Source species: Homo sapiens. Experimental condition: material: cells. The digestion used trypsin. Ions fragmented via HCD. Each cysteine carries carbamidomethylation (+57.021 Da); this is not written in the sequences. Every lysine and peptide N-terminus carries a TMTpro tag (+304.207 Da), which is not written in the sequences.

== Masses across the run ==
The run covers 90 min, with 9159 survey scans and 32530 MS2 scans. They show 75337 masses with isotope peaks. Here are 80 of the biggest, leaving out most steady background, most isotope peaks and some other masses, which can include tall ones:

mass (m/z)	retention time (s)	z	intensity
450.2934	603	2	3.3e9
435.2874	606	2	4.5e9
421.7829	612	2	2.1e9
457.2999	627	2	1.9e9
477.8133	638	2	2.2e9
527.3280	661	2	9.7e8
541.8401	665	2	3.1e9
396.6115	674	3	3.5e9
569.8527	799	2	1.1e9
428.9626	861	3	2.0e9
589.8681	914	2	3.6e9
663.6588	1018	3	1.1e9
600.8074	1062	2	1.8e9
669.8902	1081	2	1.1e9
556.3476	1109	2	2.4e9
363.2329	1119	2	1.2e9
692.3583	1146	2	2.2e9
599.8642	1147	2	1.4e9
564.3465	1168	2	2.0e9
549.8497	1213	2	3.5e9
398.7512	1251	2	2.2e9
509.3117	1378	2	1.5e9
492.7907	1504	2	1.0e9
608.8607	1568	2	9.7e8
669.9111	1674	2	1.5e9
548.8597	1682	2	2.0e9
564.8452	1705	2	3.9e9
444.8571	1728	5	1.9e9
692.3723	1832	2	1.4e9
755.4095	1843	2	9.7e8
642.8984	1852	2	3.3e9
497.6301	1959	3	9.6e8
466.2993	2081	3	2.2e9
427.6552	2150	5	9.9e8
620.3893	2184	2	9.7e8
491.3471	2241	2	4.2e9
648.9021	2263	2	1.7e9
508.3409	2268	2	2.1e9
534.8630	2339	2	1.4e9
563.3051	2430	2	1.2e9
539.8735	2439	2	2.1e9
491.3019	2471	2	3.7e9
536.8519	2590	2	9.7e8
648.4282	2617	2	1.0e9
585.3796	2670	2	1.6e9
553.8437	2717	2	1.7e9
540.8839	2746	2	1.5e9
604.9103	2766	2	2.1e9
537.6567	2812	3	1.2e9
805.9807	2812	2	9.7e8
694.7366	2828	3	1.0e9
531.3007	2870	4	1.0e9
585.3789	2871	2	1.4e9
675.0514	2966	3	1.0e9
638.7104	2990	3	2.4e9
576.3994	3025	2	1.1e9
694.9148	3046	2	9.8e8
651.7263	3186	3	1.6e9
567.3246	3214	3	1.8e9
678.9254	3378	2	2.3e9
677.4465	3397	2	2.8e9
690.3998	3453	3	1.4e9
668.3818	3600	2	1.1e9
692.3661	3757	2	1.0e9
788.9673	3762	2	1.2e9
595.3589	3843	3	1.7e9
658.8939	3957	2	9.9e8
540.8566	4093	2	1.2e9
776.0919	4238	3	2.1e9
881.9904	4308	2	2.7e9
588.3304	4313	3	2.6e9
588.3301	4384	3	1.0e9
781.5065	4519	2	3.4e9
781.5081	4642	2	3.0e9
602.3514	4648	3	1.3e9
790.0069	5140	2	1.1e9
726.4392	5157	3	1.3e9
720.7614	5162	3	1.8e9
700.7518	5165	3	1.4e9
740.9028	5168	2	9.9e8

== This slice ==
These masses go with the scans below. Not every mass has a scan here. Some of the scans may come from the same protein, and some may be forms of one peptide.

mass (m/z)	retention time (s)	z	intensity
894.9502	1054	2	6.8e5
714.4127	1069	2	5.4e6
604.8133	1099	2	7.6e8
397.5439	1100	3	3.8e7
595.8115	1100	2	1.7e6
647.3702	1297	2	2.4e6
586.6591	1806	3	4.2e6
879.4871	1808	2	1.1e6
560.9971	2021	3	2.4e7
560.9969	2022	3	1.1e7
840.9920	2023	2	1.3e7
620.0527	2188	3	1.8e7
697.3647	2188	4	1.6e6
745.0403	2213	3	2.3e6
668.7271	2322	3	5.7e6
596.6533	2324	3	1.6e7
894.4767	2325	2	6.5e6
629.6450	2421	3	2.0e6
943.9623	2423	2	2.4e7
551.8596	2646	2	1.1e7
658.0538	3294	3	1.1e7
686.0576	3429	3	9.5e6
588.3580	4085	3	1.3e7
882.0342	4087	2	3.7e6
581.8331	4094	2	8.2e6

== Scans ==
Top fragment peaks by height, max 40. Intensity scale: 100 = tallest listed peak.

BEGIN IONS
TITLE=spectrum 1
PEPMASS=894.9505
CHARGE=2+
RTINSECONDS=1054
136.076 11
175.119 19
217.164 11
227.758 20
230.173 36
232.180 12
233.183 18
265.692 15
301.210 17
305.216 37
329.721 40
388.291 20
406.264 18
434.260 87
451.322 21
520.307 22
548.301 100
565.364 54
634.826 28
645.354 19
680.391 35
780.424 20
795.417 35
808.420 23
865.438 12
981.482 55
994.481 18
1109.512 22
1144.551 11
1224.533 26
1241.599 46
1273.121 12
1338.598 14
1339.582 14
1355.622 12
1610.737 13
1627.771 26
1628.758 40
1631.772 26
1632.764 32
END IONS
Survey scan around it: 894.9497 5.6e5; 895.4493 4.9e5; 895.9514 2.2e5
Proposed peptide: ENPYGEDDNK
P(correct): 0.99
From: Integrator complex subunit 14 (INTS14, Q96SY0)
Fragment ions: 548.301 b2, 434.260 b1, 981.482 y6, 565.364 y2, 1241.599 y8, 305.216 intact tag, 680.391 y3, 795.417 y4, 1224.533 b8, 808.420 b4, 520.307 a2, 1109.512 b7, 451.322 y1, 780.424 a4, 645.354 b3, 994.481 b6, 406.264 a1, 865.438 b5, 136.076 imm Y, 1144.551 y7

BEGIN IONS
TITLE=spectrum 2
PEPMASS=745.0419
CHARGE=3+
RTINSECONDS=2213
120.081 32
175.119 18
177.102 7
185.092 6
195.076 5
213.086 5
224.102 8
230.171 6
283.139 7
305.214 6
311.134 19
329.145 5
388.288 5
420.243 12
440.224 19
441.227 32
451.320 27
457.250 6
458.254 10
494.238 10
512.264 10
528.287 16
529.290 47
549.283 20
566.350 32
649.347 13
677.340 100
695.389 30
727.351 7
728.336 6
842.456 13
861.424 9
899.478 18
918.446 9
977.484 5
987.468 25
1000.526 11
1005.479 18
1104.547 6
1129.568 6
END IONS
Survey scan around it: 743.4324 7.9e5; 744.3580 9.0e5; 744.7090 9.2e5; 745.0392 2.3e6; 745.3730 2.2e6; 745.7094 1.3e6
Proposed peptide: DEQPSGSVETGFEDK
P(correct): 0.99
From: Poly(A) RNA polymerase, mitochondrial (MTPAP, Q9NVV4)
Fragment ions: 677.340 b3, 566.350 y2, 120.081 imm F, 695.389 y3, 451.320 y1, 987.468 b7-H2O, 549.283 b2, 1005.479 b7, 899.478 y5, 649.347 a3, 842.456 y4, 420.243 b1, 1000.526 y6, 861.424 b5, 918.446 b6, 185.092 internal PS, 305.214 intact tag, 1129.568 y7, 1104.547 b8, 329.145 internal PSGS, 977.484 a7

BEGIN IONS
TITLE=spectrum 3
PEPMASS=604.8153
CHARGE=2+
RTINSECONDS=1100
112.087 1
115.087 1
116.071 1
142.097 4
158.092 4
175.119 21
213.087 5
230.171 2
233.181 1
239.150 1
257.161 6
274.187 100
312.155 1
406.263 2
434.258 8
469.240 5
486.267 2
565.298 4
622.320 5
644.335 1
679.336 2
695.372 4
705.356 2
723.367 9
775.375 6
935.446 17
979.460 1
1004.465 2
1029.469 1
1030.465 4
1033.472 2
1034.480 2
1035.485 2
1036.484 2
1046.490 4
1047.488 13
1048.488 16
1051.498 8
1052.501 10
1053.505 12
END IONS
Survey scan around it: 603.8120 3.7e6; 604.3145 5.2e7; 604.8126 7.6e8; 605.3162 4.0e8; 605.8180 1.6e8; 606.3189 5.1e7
Proposed peptide: EMGTPDVR
P(correct): 0.99
From: Large ribosomal subunit protein eL31 (RPL31, P62899)
Fragment ions: 274.187 y2, 175.119 y1, 935.446 b6, 723.367 b4, 434.258 b1, 775.375 y7, 257.161 y2-NH3, 469.240 y4-NH3, 622.320 b3, 213.087 internal PD, 158.092 y1-NH3, 695.372 a4, 565.298 b2, 486.267 y4, 705.356 b4-H2O, 406.263 a1, 112.087 imm R-NH3, 644.335 y6, 312.155 internal PDV

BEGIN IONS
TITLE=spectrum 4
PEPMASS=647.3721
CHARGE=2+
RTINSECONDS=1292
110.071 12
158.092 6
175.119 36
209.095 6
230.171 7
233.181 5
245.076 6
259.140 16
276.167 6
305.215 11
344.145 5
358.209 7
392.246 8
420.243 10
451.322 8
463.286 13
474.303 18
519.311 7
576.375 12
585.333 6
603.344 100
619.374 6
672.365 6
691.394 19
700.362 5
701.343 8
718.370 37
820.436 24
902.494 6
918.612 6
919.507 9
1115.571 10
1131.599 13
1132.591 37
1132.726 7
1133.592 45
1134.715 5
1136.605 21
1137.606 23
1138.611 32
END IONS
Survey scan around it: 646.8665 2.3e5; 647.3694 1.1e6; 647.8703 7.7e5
Proposed peptide: SAIN[Deamidated]EVVTR
P(correct): 0.99
From: Large ribosomal subunit protein eL31 (RPL31, P62899)
Fragment ions: 603.344 y5, 718.370 y6, 175.119 y1, 820.436 b5, 691.394 b4, 474.303 y4, 259.140 y2-NH3, 463.286 b2, 305.215 intact tag, 919.507 b6, 701.343 y6-NH3, 392.246 b1, 358.209 y3-NH3, 276.167 y2, 585.333 y5-H2O, 158.092 y1-NH3, 245.076 internal N[Deamidated]E, 902.494 y8, 344.145 internal N[Deamidated]EV, 700.362 y6-H2O

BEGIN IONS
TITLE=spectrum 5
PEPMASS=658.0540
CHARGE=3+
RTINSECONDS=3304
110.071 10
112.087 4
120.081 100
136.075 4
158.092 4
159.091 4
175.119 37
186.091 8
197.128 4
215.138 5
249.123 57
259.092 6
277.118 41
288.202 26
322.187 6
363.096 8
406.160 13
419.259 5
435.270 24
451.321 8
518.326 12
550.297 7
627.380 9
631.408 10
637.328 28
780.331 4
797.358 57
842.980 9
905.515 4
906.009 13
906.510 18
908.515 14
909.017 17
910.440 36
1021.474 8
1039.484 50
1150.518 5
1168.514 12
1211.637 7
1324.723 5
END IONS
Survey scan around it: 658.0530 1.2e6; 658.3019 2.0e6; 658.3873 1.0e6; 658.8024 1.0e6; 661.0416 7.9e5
Proposed peptide: NVIISSAAERPLEIR
P(correct): 0.90
From: Ribonuclease P protein subunit p30 (RPP30, P78346)
Fragment ions: 175.119 y1, 288.202 y2, 518.326 b2, 631.408 b3, 627.380 y5, 842.980 b13^2+, 1211.637 y11-NH3, 419.259 b1, 1324.723 y12-NH3, 158.092 y1-NH3, 112.087 imm R-NH3

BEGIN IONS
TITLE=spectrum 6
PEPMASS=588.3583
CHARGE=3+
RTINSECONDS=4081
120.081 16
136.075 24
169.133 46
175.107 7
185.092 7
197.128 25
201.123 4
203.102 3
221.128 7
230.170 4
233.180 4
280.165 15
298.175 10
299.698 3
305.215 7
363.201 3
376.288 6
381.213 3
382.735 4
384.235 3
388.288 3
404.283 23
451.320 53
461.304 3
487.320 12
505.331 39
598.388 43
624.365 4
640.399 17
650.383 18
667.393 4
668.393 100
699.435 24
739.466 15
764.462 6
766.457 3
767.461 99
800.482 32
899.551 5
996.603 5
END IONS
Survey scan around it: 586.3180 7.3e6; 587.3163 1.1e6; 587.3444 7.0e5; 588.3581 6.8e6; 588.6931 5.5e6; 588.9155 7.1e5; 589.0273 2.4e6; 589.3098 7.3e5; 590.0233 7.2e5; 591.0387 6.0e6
Proposed peptide: VTYVPVTTFK
P(correct): 0.99
From: Large ribosomal subunit protein eL31 (RPL31, P62899)
Fragment ions: 668.393 b3, 767.461 b4, 451.320 y1, 169.133 internal VP-CO, 598.388 y2, 505.331 b2, 800.482 y4, 197.128 internal VP, 136.075 imm Y, 699.435 y3, 404.283 b1, 650.383 b3-H2O, 640.399 a3, 120.081 imm F, 280.165 internal PVT-H2O, 739.466 a4, 487.320 b2-H2O, 298.175 internal PVT, 185.092 internal TT-H2O, 175.107 internal TT-CO, 305.215 intact tag, 376.288 a1, 996.603 y6, 899.551 y5, 201.123 internal VT, 299.698 y2^2+, 203.102 internal TT

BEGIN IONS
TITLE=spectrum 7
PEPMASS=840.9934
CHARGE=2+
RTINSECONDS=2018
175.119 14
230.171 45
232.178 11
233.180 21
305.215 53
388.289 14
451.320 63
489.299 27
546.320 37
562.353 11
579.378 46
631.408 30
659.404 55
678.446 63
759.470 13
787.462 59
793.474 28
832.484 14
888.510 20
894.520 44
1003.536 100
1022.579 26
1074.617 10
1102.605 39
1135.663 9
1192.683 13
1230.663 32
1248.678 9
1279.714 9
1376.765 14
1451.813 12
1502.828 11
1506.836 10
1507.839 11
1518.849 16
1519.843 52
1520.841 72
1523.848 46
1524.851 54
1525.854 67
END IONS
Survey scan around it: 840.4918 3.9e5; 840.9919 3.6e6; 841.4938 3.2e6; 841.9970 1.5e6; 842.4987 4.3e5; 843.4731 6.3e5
Proposed peptide: PSGLQTDVQK
P(correct): 0.99
From: Integrator complex subunit 14 (INTS14, Q96SY0)
Fragment ions: 1003.536 b7, 678.446 y3, 451.320 y1, 787.462 b5, 659.404 b4, 305.215 intact tag, 579.378 y2, 894.520 y5, 1102.605 b8, 546.320 b3, 1230.663 b9, 631.408 a4, 793.474 y4, 489.299 b2, 1022.579 y6, 888.510 b6, 832.484 parent-NH3^2+, 1192.683 y8, 759.470 a5, 562.353 y2-NH3, 1074.617 a8, 1279.714 y9, 1135.663 y7

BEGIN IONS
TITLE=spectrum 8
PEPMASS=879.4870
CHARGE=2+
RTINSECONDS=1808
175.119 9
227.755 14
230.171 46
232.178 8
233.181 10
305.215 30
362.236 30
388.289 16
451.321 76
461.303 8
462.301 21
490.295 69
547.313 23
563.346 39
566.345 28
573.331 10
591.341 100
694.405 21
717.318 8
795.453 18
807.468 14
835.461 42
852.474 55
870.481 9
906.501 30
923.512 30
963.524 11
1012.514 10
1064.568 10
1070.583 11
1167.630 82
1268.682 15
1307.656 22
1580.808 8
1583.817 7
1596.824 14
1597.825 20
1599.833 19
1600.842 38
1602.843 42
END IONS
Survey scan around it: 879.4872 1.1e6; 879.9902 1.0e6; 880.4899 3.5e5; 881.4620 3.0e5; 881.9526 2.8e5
Proposed peptide: GQTPFAGTQDK
P(correct): 0.99
From: Histone-lysine N-methyltransferase 2D (KMT2D, O14686)
Fragment ions: 591.341 b3, 1167.630 y8, 451.321 y1, 490.295 b2, 852.474 y5, 835.461 b5, 563.346 a3, 906.501 b6, 923.512 y6, 305.215 intact tag, 362.236 b1, 566.345 y2, 1307.656 b10, 694.405 y3, 462.301 a2, 795.453 y4, 1268.682 y9, 807.468 a5, 963.524 b7, 1070.583 y7, 573.331 b3-H2O, 1064.568 b8, 870.481 parent-H2O^2+

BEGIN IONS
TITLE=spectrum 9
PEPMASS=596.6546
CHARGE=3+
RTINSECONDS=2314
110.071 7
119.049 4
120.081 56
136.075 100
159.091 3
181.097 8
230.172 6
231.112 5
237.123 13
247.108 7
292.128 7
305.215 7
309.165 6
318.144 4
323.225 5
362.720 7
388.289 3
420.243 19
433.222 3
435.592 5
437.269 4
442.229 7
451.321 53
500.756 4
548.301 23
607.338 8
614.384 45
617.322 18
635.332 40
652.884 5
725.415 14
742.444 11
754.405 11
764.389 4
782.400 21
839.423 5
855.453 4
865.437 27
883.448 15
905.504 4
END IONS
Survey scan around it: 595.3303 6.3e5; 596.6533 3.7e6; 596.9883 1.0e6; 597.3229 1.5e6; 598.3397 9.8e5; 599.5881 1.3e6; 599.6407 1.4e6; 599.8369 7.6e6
Proposed peptide: DQSFTYQYK
P(correct): 0.99
From: Elongator complex protein 6 (ELP6, Q0PNE2)
Fragment ions: 136.075 imm Y, 120.081 imm F, 451.321 y1, 614.384 y2, 635.332 b3, 865.437 b5-H2O, 548.301 b2, 782.400 b4, 420.243 b1, 617.322 b3-H2O, 883.448 b5, 725.415 y3-NH3, 742.444 y3, 754.405 a4, 607.338 a3, 292.128 internal YQ, 305.215 intact tag, 764.389 b4-H2O, 855.453 a5, 905.504 y4

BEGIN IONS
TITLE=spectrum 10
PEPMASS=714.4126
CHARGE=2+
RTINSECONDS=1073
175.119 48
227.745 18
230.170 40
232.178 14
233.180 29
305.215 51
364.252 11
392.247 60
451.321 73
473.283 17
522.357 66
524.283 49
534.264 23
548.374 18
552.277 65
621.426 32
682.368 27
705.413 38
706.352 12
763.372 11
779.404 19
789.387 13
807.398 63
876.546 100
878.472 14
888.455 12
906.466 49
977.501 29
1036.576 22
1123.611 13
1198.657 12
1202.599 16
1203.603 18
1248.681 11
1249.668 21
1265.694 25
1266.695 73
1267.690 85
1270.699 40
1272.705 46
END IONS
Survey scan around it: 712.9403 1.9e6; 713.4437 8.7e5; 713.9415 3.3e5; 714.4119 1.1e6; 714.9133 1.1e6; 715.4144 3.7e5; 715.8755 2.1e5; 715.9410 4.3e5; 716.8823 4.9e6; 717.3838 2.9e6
Proposed peptide: SCPGTVAK
P(correct): 0.99
From: Poly(A) RNA polymerase, mitochondrial (MTPAP, Q9NVV4)
Fragment ions: 876.546 y6, 451.321 y1, 522.357 y2, 552.277 b2, 807.398 b5, 392.247 b1, 305.215 intact tag, 524.283 a2, 906.466 b6, 705.413 parent-H2O^2+, 621.426 y3, 977.501 b7, 534.264 b2-H2O, 1036.576 y7, 779.404 a5, 878.472 a6, 789.387 b5-H2O, 888.455 b6-H2O, 706.352 b4, 364.252 a1

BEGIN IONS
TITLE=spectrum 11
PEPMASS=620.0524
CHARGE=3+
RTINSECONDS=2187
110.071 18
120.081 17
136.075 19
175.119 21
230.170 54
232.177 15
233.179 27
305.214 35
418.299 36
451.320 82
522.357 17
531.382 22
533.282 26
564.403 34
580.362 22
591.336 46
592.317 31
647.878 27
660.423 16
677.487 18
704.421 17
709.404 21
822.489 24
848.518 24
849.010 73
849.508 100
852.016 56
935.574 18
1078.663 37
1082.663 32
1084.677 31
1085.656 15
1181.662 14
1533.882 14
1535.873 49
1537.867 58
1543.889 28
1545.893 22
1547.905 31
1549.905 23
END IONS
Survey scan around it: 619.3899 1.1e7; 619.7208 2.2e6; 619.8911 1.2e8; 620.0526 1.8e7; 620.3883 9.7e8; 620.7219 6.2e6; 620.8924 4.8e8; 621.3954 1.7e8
Proposed peptide: GKEEEILK
P(correct): 0.99
From: Ribonucleases P/MRP protein subunit POP1 (POP1, Q99575)
Fragment ions: 451.320 y1, 591.336 b5^2+, 305.214 intact tag, 564.403 y2, 647.878 b6^2+, 677.487 y3, 935.574 y5, 704.421 b7^2+, 1181.662 b5

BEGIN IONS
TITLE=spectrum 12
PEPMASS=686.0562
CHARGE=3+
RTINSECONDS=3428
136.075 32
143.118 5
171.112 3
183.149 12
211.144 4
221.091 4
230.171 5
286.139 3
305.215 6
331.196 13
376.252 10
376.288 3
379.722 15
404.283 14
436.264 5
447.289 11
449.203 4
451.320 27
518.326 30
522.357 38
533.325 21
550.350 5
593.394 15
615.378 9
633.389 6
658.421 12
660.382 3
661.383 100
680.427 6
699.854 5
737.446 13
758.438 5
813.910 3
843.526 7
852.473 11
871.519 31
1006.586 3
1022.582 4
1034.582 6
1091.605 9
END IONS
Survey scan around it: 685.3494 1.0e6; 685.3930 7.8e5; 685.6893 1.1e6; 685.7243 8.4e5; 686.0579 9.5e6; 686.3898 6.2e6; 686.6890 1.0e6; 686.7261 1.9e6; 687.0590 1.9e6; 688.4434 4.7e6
Proposed peptide: VEQPLYGLDGSAAK
P(correct): 0.99
From: Isoform 2 of Serine/threonine-protein kinase tousled-like 2 (TLK2, Q86UE8-2) (or a close relative)
Fragment ions: 661.383 b3, 522.357 y2, 136.075 imm Y, 871.519 b5, 451.320 y1, 533.325 b2, 593.394 y3, 404.283 b1, 737.446 y5, 183.149 internal PL-CO, 852.473 y6, 1091.605 b7, 843.526 a5, 305.215 intact tag, 633.389 a3, 680.427 y4, 1034.582 b6, 758.438 b4, 143.118 internal GL-CO, 449.203 internal YGLD, 221.091 internal YG, 211.144 internal PL, 1022.582 y8, 286.139 internal GLD, 376.288 a1, 1006.586 a6, 171.112 internal GL

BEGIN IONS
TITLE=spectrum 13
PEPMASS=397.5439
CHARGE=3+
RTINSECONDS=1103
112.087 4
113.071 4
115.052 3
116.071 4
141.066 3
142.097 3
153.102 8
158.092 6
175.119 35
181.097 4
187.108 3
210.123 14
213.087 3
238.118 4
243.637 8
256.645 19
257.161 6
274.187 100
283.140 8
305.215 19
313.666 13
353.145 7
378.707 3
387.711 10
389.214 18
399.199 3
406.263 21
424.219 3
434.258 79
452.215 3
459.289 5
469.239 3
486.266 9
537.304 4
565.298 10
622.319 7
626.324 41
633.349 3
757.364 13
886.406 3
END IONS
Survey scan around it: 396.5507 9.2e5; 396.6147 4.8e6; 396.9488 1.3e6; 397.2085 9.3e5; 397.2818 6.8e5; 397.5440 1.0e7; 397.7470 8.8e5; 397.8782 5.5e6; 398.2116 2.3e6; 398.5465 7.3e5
Compared with scan 3, this peptide measures about 18.01 Da lighter. Recurring here: that scan's b1, b2, b3, y1, y2 and y4. Shifted by that mass: scan 3's y6 to 626.324, y7 to 757.364.
Proposed peptide: EMGT[Dehydrated]PDVR
P(correct): 0.90
From: Large ribosomal subunit protein eL31 (RPL31, P62899)
Fragment ions: 274.187 y2, 434.258 b1, 626.324 y6, 175.119 y1, 406.263 a1, 305.215 intact tag, 389.214 y3, 757.364 y7, 313.666 y6^2+, 565.298 b2, 486.266 y4, 243.637 y4^2+, 153.102 internal T[Dehydrated]P-CO, 622.319 b3, 353.145 internal GT[Dehydrated]PD, 257.161 y2-NH3, 158.092 y1-NH3, 181.097 internal T[Dehydrated]P, 238.118 internal GT[Dehydrated]P, 113.071 internal GT[Dehydrated]-CO, 537.304 a2, 112.087 imm R-NH3, 141.066 internal GT[Dehydrated], 469.239 y4-NH3, 213.087 internal PD

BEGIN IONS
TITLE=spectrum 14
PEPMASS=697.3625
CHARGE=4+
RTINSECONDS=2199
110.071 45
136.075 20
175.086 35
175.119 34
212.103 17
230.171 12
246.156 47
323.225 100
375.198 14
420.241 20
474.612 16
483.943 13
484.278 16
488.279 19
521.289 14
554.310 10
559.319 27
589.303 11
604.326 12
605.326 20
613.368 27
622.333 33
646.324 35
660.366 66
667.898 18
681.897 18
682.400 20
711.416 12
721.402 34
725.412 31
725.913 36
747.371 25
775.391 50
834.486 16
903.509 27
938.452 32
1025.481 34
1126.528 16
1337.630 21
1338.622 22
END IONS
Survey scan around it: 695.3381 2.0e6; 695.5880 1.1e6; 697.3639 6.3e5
Proposed peptide: no confident match

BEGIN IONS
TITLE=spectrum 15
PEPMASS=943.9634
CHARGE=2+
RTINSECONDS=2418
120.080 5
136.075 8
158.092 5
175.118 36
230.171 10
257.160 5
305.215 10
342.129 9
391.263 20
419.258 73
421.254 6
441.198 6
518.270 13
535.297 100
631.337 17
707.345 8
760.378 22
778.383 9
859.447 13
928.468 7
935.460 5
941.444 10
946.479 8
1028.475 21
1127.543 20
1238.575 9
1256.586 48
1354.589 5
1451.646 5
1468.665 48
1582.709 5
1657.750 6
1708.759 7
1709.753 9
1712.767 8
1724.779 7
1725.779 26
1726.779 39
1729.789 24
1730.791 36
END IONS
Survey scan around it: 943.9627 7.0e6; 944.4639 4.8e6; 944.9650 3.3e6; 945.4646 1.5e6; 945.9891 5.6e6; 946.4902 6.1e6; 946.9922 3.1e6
Proposed peptide: NPDEVSYAGDNFVR
P(correct): 0.99
From: Pre-mRNA-splicing factor SLU7 (SLU7, O95391)
Fragment ions: 535.297 y4, 419.258 b1, 1468.665 y13, 1256.586 y11, 175.118 y1, 760.378 b4, 1028.475 y9, 391.263 a1, 1127.543 y10, 631.337 b3, 859.447 b5, 518.270 y4-NH3, 305.215 intact tag, 941.444 y8, 342.129 internal PDE, 778.383 y7, 1238.575 y11-H2O, 946.479 b6, 136.075 imm Y, 707.345 y6, 928.468 b6-H2O, 421.254 y3, 441.198 internal PDEV, 1354.589 y12-NH3, 257.160 y2-NH3, 1451.646 y13-NH3, 120.080 imm F, 158.092 y1-NH3

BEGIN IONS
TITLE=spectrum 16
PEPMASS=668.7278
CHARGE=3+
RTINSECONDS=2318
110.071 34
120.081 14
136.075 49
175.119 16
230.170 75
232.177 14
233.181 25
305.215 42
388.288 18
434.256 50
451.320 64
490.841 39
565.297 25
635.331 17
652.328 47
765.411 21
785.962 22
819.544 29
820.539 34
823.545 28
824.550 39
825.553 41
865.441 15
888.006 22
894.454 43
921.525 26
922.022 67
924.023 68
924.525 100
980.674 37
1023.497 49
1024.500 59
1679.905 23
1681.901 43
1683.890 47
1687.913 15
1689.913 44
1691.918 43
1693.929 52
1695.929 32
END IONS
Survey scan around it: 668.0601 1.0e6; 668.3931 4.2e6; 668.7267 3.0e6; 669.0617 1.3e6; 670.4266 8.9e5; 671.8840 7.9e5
Proposed peptide: EMSLEEPKK via the M+1 peak
P(correct): 0.99
From: Pre-mRNA-splicing factor SLU7 (SLU7, O95391)
Fragment ions: 451.320 y1, 1024.500 b6 isotope, 434.256 b1, 1023.497 b6, 652.328 b3, 894.454 b5, 305.215 intact tag, 490.841 y3^2+, 980.674 y3, 565.297 b2, 765.411 b4

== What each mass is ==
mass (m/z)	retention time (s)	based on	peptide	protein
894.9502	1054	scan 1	ENPYGEDDNK	INTS14
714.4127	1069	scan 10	SCPGTVAK	MTPAP
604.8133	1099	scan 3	EMGTPDVR	RPL31
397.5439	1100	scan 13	EMGT[Dehydrated]PDVR	RPL31
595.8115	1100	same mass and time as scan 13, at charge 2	EMGT[Dehydrated]PDVR	RPL31
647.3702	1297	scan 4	SAIN[Deamidated]EVVTR	RPL31
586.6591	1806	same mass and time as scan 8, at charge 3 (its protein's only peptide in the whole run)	GQTPFAGTQDK	KMT2D (rests on one peptide)
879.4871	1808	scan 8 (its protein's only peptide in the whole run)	GQTPFAGTQDK	KMT2D (rests on one peptide)
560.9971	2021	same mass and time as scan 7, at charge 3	PSGLQTDVQK	INTS14
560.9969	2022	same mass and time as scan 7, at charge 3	PSGLQTDVQK	INTS14
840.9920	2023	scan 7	PSGLQTDVQK	INTS14
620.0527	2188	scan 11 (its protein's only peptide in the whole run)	GKEEEILK	POP1 (rests on one peptide)
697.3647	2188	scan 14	not assigned	-
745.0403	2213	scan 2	DEQPSGSVETGFEDK	MTPAP
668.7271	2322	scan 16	EMSLEEPKK via the M+1 peak	SLU7
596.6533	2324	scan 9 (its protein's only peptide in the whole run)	DQSFTYQYK	ELP6 (rests on one peptide)
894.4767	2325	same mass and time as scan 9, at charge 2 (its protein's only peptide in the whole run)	DQSFTYQYK	ELP6 (rests on one peptide)
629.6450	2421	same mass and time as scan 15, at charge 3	NPDEVSYAGDNFVR	SLU7
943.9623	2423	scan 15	NPDEVSYAGDNFVR	SLU7
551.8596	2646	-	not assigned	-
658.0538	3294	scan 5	NVIISSAAERPLEIR	RPP30
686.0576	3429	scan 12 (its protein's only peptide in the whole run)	VEQPLYGLDGSAAK	TLK2 (or a close relative) (rests on one peptide)
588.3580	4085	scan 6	VTYVPVTTFK	RPL31
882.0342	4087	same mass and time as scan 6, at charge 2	VTYVPVTTFK	RPL31
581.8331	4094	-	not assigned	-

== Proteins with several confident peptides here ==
- Scans 1 and 7: 2 peptides of Integrator complex subunit 14 (INTS14, Q96SY0). These scans cover residues 377-386 and 409-418 of its 518 residues.
- Scans 2 and 10: 2 peptides of Poly(A) RNA polymerase, mitochondrial (MTPAP, Q9NVV4). These scans cover residues 31-38 and 43-57 of its 582 residues.
- Scans 3, 4, 6 and 13: 3 peptides of Large ribosomal subunit protein eL31 (RPL31, P62899). These scans cover residues 15-23, 56-63 and 106-115 of its 125 residues.
- Scans 15 and 16: 2 peptides of Pre-mRNA-splicing factor SLU7 (SLU7, O95391). These scans cover residues 19-27 and 303-316 of its 586 residues.